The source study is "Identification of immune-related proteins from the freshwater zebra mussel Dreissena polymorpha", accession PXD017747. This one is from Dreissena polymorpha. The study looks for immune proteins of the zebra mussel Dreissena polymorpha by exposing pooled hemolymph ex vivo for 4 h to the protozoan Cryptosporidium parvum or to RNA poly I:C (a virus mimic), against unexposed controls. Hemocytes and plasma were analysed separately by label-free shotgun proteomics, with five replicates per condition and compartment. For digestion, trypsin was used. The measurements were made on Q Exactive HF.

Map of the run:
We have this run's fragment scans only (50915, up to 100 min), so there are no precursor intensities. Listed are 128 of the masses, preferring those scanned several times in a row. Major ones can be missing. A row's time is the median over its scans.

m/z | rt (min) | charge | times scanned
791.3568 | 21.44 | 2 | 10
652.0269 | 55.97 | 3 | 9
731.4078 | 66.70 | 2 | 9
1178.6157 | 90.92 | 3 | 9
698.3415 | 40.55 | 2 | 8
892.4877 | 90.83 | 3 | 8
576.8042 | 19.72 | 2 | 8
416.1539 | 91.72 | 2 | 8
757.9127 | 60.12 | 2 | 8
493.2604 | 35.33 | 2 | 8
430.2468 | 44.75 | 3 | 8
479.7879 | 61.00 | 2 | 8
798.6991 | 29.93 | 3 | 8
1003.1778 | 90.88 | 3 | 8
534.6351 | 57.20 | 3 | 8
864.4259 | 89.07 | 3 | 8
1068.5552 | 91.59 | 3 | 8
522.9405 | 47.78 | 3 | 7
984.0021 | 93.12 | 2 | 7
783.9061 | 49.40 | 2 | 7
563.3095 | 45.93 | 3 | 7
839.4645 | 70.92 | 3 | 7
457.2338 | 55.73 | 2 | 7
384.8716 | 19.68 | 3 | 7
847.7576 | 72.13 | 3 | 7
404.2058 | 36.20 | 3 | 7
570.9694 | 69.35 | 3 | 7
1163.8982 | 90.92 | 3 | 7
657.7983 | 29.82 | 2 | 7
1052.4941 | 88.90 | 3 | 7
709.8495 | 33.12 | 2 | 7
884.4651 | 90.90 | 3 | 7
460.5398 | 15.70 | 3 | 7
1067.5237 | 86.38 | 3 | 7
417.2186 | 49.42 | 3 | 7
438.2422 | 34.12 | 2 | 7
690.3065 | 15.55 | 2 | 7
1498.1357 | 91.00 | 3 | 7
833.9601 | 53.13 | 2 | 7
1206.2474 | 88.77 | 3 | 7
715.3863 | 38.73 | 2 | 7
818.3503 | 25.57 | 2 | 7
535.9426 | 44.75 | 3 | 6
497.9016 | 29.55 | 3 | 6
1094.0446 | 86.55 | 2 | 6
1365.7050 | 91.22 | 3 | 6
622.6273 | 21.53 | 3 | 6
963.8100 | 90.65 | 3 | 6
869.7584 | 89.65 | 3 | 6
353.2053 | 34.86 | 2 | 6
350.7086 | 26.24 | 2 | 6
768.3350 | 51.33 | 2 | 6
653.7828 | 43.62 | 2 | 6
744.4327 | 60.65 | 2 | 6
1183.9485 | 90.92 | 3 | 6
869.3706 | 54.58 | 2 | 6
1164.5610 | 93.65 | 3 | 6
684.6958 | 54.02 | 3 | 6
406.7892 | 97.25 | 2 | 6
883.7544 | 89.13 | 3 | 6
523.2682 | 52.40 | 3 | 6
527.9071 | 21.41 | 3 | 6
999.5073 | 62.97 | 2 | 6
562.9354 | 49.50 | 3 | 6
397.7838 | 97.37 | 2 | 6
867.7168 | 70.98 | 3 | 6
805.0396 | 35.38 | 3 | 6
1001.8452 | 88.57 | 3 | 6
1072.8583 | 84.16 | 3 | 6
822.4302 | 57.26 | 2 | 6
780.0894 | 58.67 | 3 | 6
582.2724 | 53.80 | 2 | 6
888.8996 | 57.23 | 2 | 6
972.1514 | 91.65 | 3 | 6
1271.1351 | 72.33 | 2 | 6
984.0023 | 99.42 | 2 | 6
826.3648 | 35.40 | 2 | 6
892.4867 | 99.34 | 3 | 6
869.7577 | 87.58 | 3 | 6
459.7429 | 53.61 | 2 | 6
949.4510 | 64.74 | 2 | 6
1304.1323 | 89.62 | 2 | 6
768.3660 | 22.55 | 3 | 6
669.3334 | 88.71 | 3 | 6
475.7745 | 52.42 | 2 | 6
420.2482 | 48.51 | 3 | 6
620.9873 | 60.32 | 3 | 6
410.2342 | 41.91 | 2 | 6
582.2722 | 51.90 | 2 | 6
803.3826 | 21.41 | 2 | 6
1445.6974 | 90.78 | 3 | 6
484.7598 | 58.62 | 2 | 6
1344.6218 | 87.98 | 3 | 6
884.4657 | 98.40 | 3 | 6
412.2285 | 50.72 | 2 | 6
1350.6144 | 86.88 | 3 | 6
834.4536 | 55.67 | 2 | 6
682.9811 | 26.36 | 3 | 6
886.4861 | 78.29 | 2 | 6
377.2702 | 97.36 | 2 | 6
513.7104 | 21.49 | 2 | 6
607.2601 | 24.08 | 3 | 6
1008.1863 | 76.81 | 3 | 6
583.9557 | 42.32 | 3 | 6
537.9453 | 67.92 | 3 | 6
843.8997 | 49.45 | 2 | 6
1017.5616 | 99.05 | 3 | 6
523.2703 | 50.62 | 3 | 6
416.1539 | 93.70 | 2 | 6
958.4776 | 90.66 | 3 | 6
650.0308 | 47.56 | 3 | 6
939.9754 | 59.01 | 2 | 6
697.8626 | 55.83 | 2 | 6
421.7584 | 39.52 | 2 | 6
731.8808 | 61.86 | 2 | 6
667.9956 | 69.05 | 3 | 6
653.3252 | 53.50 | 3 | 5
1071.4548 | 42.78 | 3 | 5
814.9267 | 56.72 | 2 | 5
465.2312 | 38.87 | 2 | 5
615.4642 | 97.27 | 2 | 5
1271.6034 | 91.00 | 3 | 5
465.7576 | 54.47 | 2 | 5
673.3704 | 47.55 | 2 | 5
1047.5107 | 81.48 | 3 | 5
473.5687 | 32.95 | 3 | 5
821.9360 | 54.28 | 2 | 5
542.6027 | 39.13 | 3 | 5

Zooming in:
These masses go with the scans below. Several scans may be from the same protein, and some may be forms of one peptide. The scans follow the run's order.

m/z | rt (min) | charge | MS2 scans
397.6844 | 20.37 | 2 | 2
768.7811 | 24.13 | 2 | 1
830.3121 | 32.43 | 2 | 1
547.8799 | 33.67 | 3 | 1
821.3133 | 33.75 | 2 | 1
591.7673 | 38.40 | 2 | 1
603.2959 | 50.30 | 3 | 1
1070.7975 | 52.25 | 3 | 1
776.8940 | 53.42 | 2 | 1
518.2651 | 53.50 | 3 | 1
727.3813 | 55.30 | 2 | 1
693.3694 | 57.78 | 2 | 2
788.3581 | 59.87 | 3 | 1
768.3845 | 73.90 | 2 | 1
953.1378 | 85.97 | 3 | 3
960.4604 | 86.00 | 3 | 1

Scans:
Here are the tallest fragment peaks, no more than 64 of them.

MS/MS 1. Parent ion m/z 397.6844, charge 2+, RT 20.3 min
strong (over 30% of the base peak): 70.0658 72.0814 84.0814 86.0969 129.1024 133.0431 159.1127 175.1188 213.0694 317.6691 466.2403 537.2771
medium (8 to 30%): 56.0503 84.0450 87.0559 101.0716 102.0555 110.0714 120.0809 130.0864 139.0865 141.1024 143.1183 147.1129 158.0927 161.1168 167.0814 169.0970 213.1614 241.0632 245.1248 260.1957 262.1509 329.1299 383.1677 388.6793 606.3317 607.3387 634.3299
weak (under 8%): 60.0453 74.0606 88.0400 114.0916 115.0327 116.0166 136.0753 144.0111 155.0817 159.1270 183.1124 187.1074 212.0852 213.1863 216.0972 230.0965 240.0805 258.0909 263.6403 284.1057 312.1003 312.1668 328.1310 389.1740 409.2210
Match: C[Carbamidomethyl]PAGFSR
Probability correct: 0.99
Source protein: EGF-like domain-containing protein (DPMN_004896, A0A9D4MSG1)
Annotated peaks: y1 = 175.1188, y2 = 262.1509, y3 = 409.2210, y4 = 466.2403, y5 = 537.2771, y6 = 634.3299, y6^2 = 317.6691, b2 = 258.0909, b3 = 329.1299, y1-NH3 = 158.0927, y2-NH3 = 245.1248, b2-H2O = 240.0805, a1 = 133.0431, a2 = 230.0965, precursor-H2O^2 = 388.6793, precursor-NH3^2 = 389.1740, PA-CO internal = 141.1024, PA internal = 169.0970, imm(S) = 60.0453, imm(P) = 70.0658, imm(F) = 120.0809

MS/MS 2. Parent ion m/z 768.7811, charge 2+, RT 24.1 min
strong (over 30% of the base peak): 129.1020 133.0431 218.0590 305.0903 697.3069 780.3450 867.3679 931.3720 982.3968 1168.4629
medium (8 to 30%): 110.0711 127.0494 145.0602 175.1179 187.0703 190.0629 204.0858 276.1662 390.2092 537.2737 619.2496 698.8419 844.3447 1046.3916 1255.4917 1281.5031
Match: C[Carbamidomethyl]GSGEDSM[Oxidation]C[Carbamidomethyl]FNTR
Probability correct: 0.99
Source protein: EGF-like domain-containing protein (DPMN_004896, A0A9D4MSG1)
Annotated peaks: y1 = 175.1179, y2 = 276.1662, y3 = 390.2092, y4 = 537.2737, y5 = 697.3069, y6 = 844.3447, y7 = 931.3720, y8 = 1046.3916, b2 = 218.0590, b3 = 305.0903, y6-CH4SO = 780.3450, y8-CH4SO = 982.3968, y10-CH4SO = 1168.4629, y11-CH4SO = 1255.4917, a1 = 133.0431, a2 = 190.0629, GS-H2O internal = 127.0494, GS internal = 145.0602, GE internal = 187.0703

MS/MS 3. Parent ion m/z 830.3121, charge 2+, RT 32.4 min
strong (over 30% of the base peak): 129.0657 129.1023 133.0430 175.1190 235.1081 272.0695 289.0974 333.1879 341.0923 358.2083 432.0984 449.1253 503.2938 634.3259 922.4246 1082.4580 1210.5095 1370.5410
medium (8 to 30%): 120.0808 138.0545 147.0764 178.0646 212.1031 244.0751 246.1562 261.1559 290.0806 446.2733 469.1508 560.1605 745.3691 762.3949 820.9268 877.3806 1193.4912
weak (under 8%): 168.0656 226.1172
Match: EC[Carbamidomethyl]C[Carbamidomethyl]QC[Carbamidomethyl]C[Carbamidomethyl]QMGLSAR
Probability correct: 0.99
Source protein: EGF-like domain-containing protein (DPMN_004896, A0A9D4MSG1)
Annotated peaks: y1 = 175.1190, y2 = 246.1562, y3 = 333.1879, y4 = 446.2733, y5 = 503.2938, y7 = 762.3949, y8 = 922.4246, y9 = 1082.4580, y10 = 1210.5095, y11 = 1370.5410, b2 = 290.0806, y7-NH3 = 745.3691, y10-NH3 = 1193.4912, b2-H2O = 272.0695, b3-H2O = 432.0984, b4-H2O = 560.1605, C[Carbamidomethyl]Q internal = 289.0974, C[Carbamidomethyl]C[Carbamidomethyl]Q internal = 449.1253, imm(C(cam)) = 133.0430

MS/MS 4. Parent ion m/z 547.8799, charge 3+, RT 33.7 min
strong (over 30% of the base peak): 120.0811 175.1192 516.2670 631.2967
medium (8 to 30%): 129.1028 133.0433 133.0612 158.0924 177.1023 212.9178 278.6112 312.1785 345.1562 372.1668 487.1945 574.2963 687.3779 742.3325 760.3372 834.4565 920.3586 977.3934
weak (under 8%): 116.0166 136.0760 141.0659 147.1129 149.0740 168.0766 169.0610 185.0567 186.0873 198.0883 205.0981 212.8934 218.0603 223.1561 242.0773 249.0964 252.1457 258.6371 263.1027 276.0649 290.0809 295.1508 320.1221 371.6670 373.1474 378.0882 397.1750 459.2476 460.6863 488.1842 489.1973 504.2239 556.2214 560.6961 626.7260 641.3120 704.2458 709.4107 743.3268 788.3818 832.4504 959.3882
Match: QGGFDC[Carbamidomethyl]GC[Carbamidomethyl]EDGFHR
Probability correct: 0.99
Source protein: EGF-like domain-containing protein (DPMN_004896, A0A9D4MSG1)
Annotated peaks: y1 = 175.1192, y2 = 312.1785, y3 = 459.2476, y4 = 516.2670, y4^2 = 258.6371, y5 = 631.2967, y6 = 760.3372, y7 = 920.3586, y7^2 = 460.6863, y8 = 977.3934, y8^2 = 489.1973, y10^2 = 626.7260, b2 = 186.0873, y2-NH3 = 295.1508, y6-H2O = 742.3325, y6-H2O^2 = 371.6670, y8-H2O = 959.3882, y9-NH3^2 = 560.6961, b2-H2O = 168.0766, b2-NH3 = 169.0610, b4-H2O = 372.1668, b4-NH3 = 373.1474, b5-H2O = 487.1945, b5-NH3 = 488.1842, b7-H2O = 704.2458, a2 = 158.0924, GF-CO internal = 177.1023, GF internal = 205.0981, C[Carbamidomethyl]G internal = 218.0603, FD internal = 263.1027, DC[Carbamidomethyl] internal = 276.0649, C[Carbamidomethyl]E internal = 290.0809, GFD internal = 320.1221, C[Carbamidomethyl]GC[Carbamidomethyl] internal = 378.0882, imm(F) = 120.0811, imm(C(cam)) = 133.0433

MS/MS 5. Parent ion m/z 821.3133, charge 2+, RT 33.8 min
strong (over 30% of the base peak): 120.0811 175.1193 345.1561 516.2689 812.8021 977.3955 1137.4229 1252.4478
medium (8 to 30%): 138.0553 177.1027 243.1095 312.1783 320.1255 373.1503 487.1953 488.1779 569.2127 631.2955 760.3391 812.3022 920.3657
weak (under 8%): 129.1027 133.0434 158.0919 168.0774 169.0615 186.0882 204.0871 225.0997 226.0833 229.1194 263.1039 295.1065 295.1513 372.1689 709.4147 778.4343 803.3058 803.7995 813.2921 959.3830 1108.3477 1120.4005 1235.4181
The same neutral mass as scan 4, in a different charge state and at about the same time. The peaks in common include scan 4's b2, y1, y2, y4, y5, y6, y7 and y8.
Match: QGGFDC[Carbamidomethyl]GC[Carbamidomethyl]EDGFHR
Probability correct: 0.99
Source protein: EGF-like domain-containing protein (DPMN_004896, A0A9D4MSG1)
Annotated peaks: y1 = 175.1193, y2 = 312.1783, y4 = 516.2689, y5 = 631.2955, y6 = 760.3391, y7 = 920.3657, y8 = 977.3955, y9 = 1137.4229, y9^2 = 569.2127, y10 = 1252.4478, b2 = 186.0882, b3 = 243.1095, y2-NH3 = 295.1513, y8-H2O = 959.3830, y9-NH3 = 1120.4005, y10-NH3 = 1235.4181, b2-H2O = 168.0774, b2-NH3 = 169.0615, b3-H2O = 225.0997, b3-NH3 = 226.0833, b4-H2O = 372.1689, b4-NH3 = 373.1503, b5-H2O = 487.1953, b5-NH3 = 488.1779, b10-H2O = 1108.3477, a2 = 158.0919, precursor-H2O^2 = 812.3022, precursor-NH3^2 = 812.8021, FD internal = 263.1039, GFD internal = 320.1255, imm(F) = 120.0811, imm(C(cam)) = 133.0434

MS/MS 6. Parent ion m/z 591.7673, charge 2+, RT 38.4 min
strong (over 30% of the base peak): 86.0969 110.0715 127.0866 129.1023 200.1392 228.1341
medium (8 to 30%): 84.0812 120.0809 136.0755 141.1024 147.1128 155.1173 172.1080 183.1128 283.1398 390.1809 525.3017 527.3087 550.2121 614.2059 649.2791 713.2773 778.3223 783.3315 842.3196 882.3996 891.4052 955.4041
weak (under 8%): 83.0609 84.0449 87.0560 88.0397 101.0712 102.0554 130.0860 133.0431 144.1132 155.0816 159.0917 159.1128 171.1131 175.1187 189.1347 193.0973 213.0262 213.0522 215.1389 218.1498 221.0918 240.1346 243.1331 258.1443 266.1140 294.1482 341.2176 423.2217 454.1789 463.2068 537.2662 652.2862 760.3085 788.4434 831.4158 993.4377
Match: NIIEVC[Carbamidomethyl]C[Carbamidomethyl]M[Oxidation]K
Probability correct: 0.99
Source protein: EGF-like domain-containing protein (DPMN_004896, A0A9D4MSG1)
Annotated peaks: y1 = 147.1128, y2 = 294.1482, y3 = 454.1789, y4 = 614.2059, y5 = 713.2773, y6 = 842.3196, y7 = 955.4041, b2 = 228.1341, b3 = 341.2176, y1-H2O = 129.1023, y1-NH3 = 130.0860, y3-CH4SO = 390.1809, y4-CH4SO = 550.2121, y5-CH4SO = 649.2791, y6-CH4SO = 778.3223, y7-CH4SO = 891.4052, a1 = 87.0560, a2 = 200.1392, imm(E-H2O) = 84.0449, imm(K-NH3) = 84.0812, imm(L/I) = 86.0969, imm(E) = 102.0554, imm(C(cam)) = 133.0431

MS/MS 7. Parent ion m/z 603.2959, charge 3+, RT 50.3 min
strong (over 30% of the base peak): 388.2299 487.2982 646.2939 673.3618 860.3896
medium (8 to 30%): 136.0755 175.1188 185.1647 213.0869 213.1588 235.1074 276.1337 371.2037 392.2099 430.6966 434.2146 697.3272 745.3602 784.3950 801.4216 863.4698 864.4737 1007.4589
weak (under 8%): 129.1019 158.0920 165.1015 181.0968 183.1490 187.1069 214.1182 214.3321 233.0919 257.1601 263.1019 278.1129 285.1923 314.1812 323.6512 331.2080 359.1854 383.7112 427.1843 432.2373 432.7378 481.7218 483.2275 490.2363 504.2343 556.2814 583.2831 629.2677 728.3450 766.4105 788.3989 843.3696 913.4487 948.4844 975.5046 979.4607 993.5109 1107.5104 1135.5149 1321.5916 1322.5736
Match: YNRPDVDFQADVGGVR
Probability correct: 0.75
Alternative assignments: another sequence or form 0.25
Annotated peaks: y1 = 175.1188, y3 = 331.2080, y4 = 388.2299, y5 = 487.2982, y7 = 673.3618, y8 = 801.4216, y9 = 948.4844, b2 = 278.1129, b3 = 434.2146, b5 = 646.2939, b5^2 = 323.6512, b6 = 745.3602, b7 = 860.3896, b7^2 = 430.6966, b8 = 1007.4589, b8^2 = 504.2343, b9 = 1135.5149, b11 = 1321.5916, y1-NH3 = 158.0920, y2-NH3 = 257.1601, y3-NH3 = 314.1812, y4-NH3 = 371.2037, y8-NH3 = 784.3950, y8-H2O^2 = 392.2099, b5-NH3 = 629.2677, b7-NH3 = 843.3696, a8 = 979.4607, PD internal = 213.0869, VGG internal = 214.1182, DF-CO internal = 235.1074, DF internal = 263.1019, FQ internal = 276.1337, PDVD internal = 427.1843, NRPD internal = 483.2275, imm(Y) = 136.0755

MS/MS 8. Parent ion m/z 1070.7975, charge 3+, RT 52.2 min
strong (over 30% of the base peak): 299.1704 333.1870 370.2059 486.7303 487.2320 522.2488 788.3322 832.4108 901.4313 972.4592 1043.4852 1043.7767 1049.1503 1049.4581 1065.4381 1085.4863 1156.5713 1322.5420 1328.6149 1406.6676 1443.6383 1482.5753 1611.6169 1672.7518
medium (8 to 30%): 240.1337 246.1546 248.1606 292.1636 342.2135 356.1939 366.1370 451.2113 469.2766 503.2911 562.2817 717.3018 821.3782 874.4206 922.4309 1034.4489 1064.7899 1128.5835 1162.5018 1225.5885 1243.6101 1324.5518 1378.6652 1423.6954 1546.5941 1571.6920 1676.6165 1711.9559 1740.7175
Match: C[Carbamidomethyl]AVRDDALAALSYKEC[Carbamidomethyl]C[Carbamidomethyl]QC[Carbamidomethyl]C[Carbamidomethyl]QM[Oxidation]GLSAR with an M+1 precursor
Probability correct: 0.85
Alternative assignments: another sequence or form 0.15
Source protein: EGF-like domain-containing protein (DPMN_004896, A0A9D4MSG1)
Annotated peaks: y2 = 246.1546, y3 = 333.1870, y5 = 503.2911, b6 = 717.3018, b7 = 788.3322, b8^2 = 451.2113, b9 = 972.4592, b9^2 = 486.7303, b10 = 1043.4852, b10^2 = 522.2488, b11 = 1156.5713, b12 = 1243.6101, b13 = 1406.6676, b15^2 = 832.4108, y8-CH4SO = 874.4206, y9-CH4SO = 1034.4489, y10-CH4SO = 1162.5018, y11-CH4SO = 1322.5420, y13-CH4SO = 1611.6169, b12-H2O = 1225.5885, a11 = 1128.5835, a13 = 1378.6652, precursor-NH3^3 = 1064.7899, b9^2 M+1 = 487.2320

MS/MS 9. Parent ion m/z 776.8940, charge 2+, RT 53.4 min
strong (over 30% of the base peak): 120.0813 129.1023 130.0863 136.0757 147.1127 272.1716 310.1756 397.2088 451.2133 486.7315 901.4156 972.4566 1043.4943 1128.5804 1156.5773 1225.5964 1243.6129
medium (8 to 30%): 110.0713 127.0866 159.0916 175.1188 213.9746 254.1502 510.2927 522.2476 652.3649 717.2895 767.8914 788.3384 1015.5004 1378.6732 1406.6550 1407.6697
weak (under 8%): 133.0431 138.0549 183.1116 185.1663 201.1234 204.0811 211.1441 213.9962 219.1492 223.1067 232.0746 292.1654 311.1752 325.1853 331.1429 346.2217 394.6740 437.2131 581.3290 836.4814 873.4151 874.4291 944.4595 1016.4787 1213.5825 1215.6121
Match: C[Carbamidomethyl]AVRDDALAALSYK
Probability correct: 0.99
Source protein: EGF-like domain-containing protein (DPMN_004896, A0A9D4MSG1)
Annotated peaks: y1 = 147.1127, y2 = 310.1756, y3 = 397.2088, y4 = 510.2927, y5 = 581.3290, y6 = 652.3649, y8 = 836.4814, b2 = 232.0746, b3 = 331.1429, b7 = 788.3384, b7^2 = 394.6740, b8 = 901.4156, b8^2 = 451.2133, b9 = 972.4566, b9^2 = 486.7315, b10 = 1043.4943, b10^2 = 522.2476, b11 = 1156.5773, b12 = 1243.6129, y1-H2O = 129.1023, y1-NH3 = 130.0863, y2-H2O = 292.1654, b12-H2O = 1225.5964, a1 = 133.0431, a2 = 204.0811, a9 = 944.4595, a10 = 1015.5004, a11 = 1128.5804, a12 = 1215.6121, precursor-H2O^2 = 767.8914, LS-H2O internal = 183.1116, LS internal = 201.1234, imm(Y) = 136.0757

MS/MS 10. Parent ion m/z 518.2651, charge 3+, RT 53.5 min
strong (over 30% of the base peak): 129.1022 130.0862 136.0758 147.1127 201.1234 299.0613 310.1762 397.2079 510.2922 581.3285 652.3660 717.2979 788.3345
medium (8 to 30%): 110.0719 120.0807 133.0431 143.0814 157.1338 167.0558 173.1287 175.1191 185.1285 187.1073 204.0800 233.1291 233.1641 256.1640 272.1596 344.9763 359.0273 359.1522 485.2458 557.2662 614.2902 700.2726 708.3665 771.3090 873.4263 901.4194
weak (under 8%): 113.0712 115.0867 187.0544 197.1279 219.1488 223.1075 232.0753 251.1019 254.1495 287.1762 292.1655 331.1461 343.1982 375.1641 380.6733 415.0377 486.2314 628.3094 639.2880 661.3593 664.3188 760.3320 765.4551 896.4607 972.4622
Same neutral mass as scan 9, in a different charge state and at about the same time. Shared peaks include scan 9's b8, b9, y1, y2, y3, y4, y5 and y6.
Match: C[Carbamidomethyl]AVRDDALAALSYK
Probability correct: 0.99
Source protein: EGF-like domain-containing protein (DPMN_004896, A0A9D4MSG1)
Annotated peaks: y1 = 147.1127, y2 = 310.1762, y3 = 397.2079, y4 = 510.2922, y5 = 581.3285, y6 = 652.3660, y7 = 765.4551, y12^2 = 661.3593, b2 = 232.0753, b3 = 331.1461, b6 = 717.2979, b6^2 = 359.1522, b7 = 788.3345, b8 = 901.4194, b9 = 972.4622, y1-H2O = 129.1022, y1-NH3 = 130.0862, y2-H2O = 292.1655, b6-NH3 = 700.2726, b7-NH3 = 771.3090, a1 = 133.0431, a2 = 204.0800, a8 = 873.4263, AA-CO internal = 115.0867, AA internal = 143.0814, AL-CO internal = 157.1338, LS-CO internal = 173.1287, AL internal = 185.1285, LS internal = 201.1234, SY-CO internal = 223.1075, SY internal = 251.1019, ALS-H2O internal = 254.1495, ALA internal = 256.1640, ALS internal = 272.1596, AALS internal = 343.1982, VRDD internal = 486.2314, imm(Y) = 136.0758

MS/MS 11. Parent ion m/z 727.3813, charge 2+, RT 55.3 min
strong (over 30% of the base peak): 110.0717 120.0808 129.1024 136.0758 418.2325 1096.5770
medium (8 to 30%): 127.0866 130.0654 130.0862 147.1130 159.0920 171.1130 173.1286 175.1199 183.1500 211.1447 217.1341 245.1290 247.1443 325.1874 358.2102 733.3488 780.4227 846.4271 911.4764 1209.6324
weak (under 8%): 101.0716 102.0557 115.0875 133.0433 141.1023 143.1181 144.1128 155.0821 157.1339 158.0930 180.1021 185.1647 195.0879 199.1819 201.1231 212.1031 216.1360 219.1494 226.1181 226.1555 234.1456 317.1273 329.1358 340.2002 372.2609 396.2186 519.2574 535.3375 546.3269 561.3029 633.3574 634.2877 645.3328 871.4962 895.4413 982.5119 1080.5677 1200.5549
Match: FPLNAMFSKPSSK
Probability correct: 0.99
Source protein: Actin-related protein 2/3 complex subunit 3 (DPMN_010265, A0A9D4MYH8)
Annotated peaks: y1 = 147.1130, y2 = 234.1456, y4 = 418.2325, y5 = 546.3269, y6 = 633.3574, y7 = 780.4227, y8 = 911.4764, y9 = 982.5119, y11 = 1209.6324, b2 = 245.1290, b3 = 358.2102, y1-H2O = 129.1024, y1-NH3 = 130.0862, y2-H2O = 216.1360, b3-H2O = 340.2002, a2 = 217.1341, NAM internal = 317.1273, PLN internal = 325.1874, imm(F) = 120.0808

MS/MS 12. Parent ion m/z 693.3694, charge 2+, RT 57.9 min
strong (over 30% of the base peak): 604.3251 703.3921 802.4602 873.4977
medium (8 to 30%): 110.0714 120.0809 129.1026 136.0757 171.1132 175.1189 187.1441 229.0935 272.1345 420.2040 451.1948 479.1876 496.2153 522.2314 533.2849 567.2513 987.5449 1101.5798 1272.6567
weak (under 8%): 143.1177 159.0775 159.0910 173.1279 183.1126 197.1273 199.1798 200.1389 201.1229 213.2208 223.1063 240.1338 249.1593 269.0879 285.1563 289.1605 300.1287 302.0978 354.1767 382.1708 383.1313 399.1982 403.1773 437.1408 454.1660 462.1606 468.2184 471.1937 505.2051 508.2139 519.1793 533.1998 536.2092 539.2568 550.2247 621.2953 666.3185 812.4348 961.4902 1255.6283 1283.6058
Match: IGNNNAVVALMNR
Probability correct: 0.99
Source protein: EGF-like domain-containing protein (DPMN_004896, A0A9D4MSG1)
Annotated peaks: y1 = 175.1189, y2 = 289.1605, y3 = 420.2040, y4 = 533.2849, y5 = 604.3251, y6 = 703.3921, y7 = 802.4602, y8 = 873.4977, y9 = 987.5449, y10 = 1101.5798, y12 = 1272.6567, b2 = 171.1132, b3 = 285.1563, b4 = 399.1982, y2-NH3 = 272.1345, y3-NH3 = 403.1773, y12-NH3 = 1255.6283, b4-NH3 = 382.1708, b5-NH3 = 496.2153, b6-NH3 = 567.2513, b7-NH3 = 666.3185, a2 = 143.1177, NN internal = 229.0935, NNA internal = 300.1287

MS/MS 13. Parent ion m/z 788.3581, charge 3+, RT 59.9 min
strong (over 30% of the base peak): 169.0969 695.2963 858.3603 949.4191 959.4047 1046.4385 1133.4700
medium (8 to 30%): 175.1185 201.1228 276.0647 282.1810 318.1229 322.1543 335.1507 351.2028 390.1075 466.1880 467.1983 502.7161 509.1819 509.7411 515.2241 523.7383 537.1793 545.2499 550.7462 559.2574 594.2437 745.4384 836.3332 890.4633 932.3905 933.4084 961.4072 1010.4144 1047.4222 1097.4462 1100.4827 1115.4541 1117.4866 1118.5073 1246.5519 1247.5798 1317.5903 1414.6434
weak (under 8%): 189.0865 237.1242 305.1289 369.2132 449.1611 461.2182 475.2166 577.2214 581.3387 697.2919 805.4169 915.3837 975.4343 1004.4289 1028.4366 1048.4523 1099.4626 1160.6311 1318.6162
Match: C[Carbamidomethyl]DNFKGNLPALSSTYTQMC[Carbamidomethyl]R
Probability correct: 0.99
Source protein: EGF-like domain-containing protein (DPMN_004896, A0A9D4MSG1)
Annotated peaks: y1 = 175.1185, y2 = 335.1507, y3 = 466.1880, y4 = 594.2437, y5 = 695.2963, y6 = 858.3603, y7 = 959.4047, y8 = 1046.4385, y9 = 1133.4700, y10 = 1246.5519, y11 = 1317.5903, y12 = 1414.6434, b2 = 276.0647, b3 = 390.1075, b4 = 537.1793, b7 = 836.3332, b8 = 949.4191, b8^2 = 475.2166, b9^2 = 523.7383, b10^2 = 559.2574, y2-NH3 = 318.1229, y3-NH3 = 449.1611, y4-NH3 = 577.2214, y8-H2O = 1028.4366, y9-H2O = 1115.4541, b8-NH3 = 932.3905, b9-NH3^2 = 515.2241, b10-NH3 = 1100.4827, b10-NH3^2 = 550.7462, a4 = 509.1819, PA internal = 169.0969, ST internal = 189.0865, LS internal = 201.1228, LPA internal = 282.1810, PALS internal = 369.2132

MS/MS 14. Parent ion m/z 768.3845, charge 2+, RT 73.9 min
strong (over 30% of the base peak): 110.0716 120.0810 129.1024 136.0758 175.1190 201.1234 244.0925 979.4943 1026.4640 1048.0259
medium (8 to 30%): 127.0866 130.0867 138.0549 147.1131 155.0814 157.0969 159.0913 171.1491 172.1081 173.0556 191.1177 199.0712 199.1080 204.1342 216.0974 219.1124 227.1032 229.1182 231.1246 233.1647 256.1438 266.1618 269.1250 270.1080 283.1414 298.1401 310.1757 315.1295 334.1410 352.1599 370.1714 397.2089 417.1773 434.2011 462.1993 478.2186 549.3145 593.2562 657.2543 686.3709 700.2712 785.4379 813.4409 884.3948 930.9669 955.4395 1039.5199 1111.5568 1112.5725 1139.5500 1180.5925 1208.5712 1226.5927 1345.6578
Against scan 9, the neutral mass is about 17.02 Da lighter. The peaks in common include scan 9's y1, y2 and y3. Moved by the same mass, divided by the ion's charge: scan 9's b8 to 884.3948, b9 to 955.4395, b9^2 to 478.2186, b10 to 1026.4640, b11 to 1139.5500.
Match: C[Pyro-carbamidomethyl]AVRDDALAALSYK
Probability correct: 0.70
Alternative assignments: another sequence or form 0.30
Source protein: EGF-like domain-containing protein (DPMN_004896, A0A9D4MSG1), if the peptide is right
Annotated peaks: y1 = 147.1131, y2 = 310.1757, y3 = 397.2089, b6 = 700.2712, b8 = 884.3948, b9 = 955.4395, b9^2 = 478.2186, b10 = 1026.4640, b11 = 1139.5500, b12 = 1226.5927, y1-H2O = 129.1024, y1-NH3 = 130.0867, b12-H2O = 1208.5712, a11 = 1111.5568, imm(Y) = 136.0758

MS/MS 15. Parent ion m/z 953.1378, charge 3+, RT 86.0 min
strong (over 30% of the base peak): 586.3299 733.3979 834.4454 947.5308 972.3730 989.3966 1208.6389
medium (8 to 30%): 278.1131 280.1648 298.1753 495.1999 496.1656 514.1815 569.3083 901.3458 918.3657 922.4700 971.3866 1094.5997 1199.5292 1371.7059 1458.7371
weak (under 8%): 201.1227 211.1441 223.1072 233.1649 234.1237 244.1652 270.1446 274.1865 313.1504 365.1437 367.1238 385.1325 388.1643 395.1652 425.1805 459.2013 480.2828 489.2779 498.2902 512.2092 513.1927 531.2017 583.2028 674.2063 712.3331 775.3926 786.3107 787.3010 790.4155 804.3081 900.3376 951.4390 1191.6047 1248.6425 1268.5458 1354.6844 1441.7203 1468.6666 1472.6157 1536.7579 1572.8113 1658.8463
Match: QGDTEC[Carbamidomethyl]LNAPISLSYNFLTFPTNVR
Probability correct: 0.90
Source protein: EGF-like domain-containing protein (DPMN_004896, A0A9D4MSG1)
Annotated peaks: y2 = 274.1865, y4 = 489.2779, y5 = 586.3299, y6 = 733.3979, y7 = 834.4454, y8 = 947.5308, y9 = 1094.5997, y10 = 1208.6389, y11 = 1371.7059, y12 = 1458.7371, y14 = 1658.8463, b5 = 531.2017, b8 = 918.3657, b9 = 989.3966, b11 = 1199.5292, y5-NH3 = 569.3083, y10-NH3 = 1191.6047, y11-NH3 = 1354.6844, y12-NH3 = 1441.7203, b4-NH3 = 385.1325, b5-H2O = 513.1927, b5-NH3 = 514.1815, b6-NH3 = 674.2063, b7-H2O = 786.3107, b9-H2O = 971.3866, b9-NH3 = 972.3730, b12-H2O = 1268.5458, b14-H2O = 1468.6666, IS internal = 201.1227, PI internal = 211.1441, YN internal = 278.1131, PIS-H2O internal = 280.1648, PIS internal = 298.1753, PTN internal = 313.1504, SYN internal = 365.1437, C[Carbamidomethyl]LN internal = 388.1643, YNF internal = 425.1805, C[Carbamidomethyl]LNA internal = 459.2013, PISLS internal = 498.2902, SYNF internal = 512.2092

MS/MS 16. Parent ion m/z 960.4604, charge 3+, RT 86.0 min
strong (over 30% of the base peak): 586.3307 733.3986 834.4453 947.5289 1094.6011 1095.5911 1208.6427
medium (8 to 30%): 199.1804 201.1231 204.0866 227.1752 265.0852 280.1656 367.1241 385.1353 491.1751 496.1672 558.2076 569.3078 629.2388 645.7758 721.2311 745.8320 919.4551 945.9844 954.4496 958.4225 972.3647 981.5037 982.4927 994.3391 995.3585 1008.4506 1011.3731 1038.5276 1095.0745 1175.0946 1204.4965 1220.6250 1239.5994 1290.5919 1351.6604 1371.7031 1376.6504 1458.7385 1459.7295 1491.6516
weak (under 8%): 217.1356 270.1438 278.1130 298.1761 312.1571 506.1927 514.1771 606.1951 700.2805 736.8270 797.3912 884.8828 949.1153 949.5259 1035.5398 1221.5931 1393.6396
Match: unassigned

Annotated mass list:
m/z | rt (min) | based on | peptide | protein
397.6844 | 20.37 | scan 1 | C[Carbamidomethyl]PAGFSR | EGF-like domain-containing protein (A0A9D4MSG1)
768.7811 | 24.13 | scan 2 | C[Carbamidomethyl]GSGEDSM[Oxidation]C[Carbamidomethyl]FNTR | EGF-like domain-containing protein (A0A9D4MSG1)
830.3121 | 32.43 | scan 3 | EC[Carbamidomethyl]C[Carbamidomethyl]QC[Carbamidomethyl]C[Carbamidomethyl]QMGLSAR | EGF-like domain-containing protein (A0A9D4MSG1)
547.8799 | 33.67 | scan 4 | QGGFDC[Carbamidomethyl]GC[Carbamidomethyl]EDGFHR | EGF-like domain-containing protein (A0A9D4MSG1)
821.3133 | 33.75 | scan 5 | QGGFDC[Carbamidomethyl]GC[Carbamidomethyl]EDGFHR | EGF-like domain-containing protein (A0A9D4MSG1)
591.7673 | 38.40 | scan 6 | NIIEVC[Carbamidomethyl]C[Carbamidomethyl]M[Oxidation]K | EGF-like domain-containing protein (A0A9D4MSG1)
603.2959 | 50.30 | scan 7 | YNRPDVDFQADVGGVR (uncertain) | -
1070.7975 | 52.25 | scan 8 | C[Carbamidomethyl]AVRDDALAALSYKEC[Carbamidomethyl]C[Carbamidomethyl]QC[Carbamidomethyl]C[Carbamidomethyl]QM[Oxidation]GLSAR with an M+1 precursor | EGF-like domain-containing protein (A0A9D4MSG1)
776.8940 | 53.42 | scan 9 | C[Carbamidomethyl]AVRDDALAALSYK | EGF-like domain-containing protein (A0A9D4MSG1)
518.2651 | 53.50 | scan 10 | C[Carbamidomethyl]AVRDDALAALSYK | EGF-like domain-containing protein (A0A9D4MSG1)
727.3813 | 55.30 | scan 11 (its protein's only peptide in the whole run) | FPLNAMFSKPSSK | Actin-related protein 2/3 complex subunit 3 (A0A9D4MYH8) (rests on one peptide)
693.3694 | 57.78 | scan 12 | IGNNNAVVALMNR | EGF-like domain-containing protein (A0A9D4MSG1)
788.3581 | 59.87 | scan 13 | C[Carbamidomethyl]DNFKGNLPALSSTYTQMC[Carbamidomethyl]R | EGF-like domain-containing protein (A0A9D4MSG1)
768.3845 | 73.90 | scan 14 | C[Pyro-carbamidomethyl]AVRDDALAALSYK (uncertain) | EGF-like domain-containing protein (A0A9D4MSG1), if the peptide is right
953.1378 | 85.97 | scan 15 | QGDTEC[Carbamidomethyl]LNAPISLSYNFLTFPTNVR | EGF-like domain-containing protein (A0A9D4MSG1)
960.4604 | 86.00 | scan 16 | unknown | -

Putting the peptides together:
- Scans 1, 2, 3, 4, 5, 6, 8, 9, 10, 12, 13 and 15: 10 peptides of EGF-like domain-containing protein (DPMN_004896, A0A9D4MSG1). These scans cover residues 43-71, 91-117, 253-266, 608-620, 630-636, 657-681 and 727-739 of its 903 residues. Scan 14 may belong here too.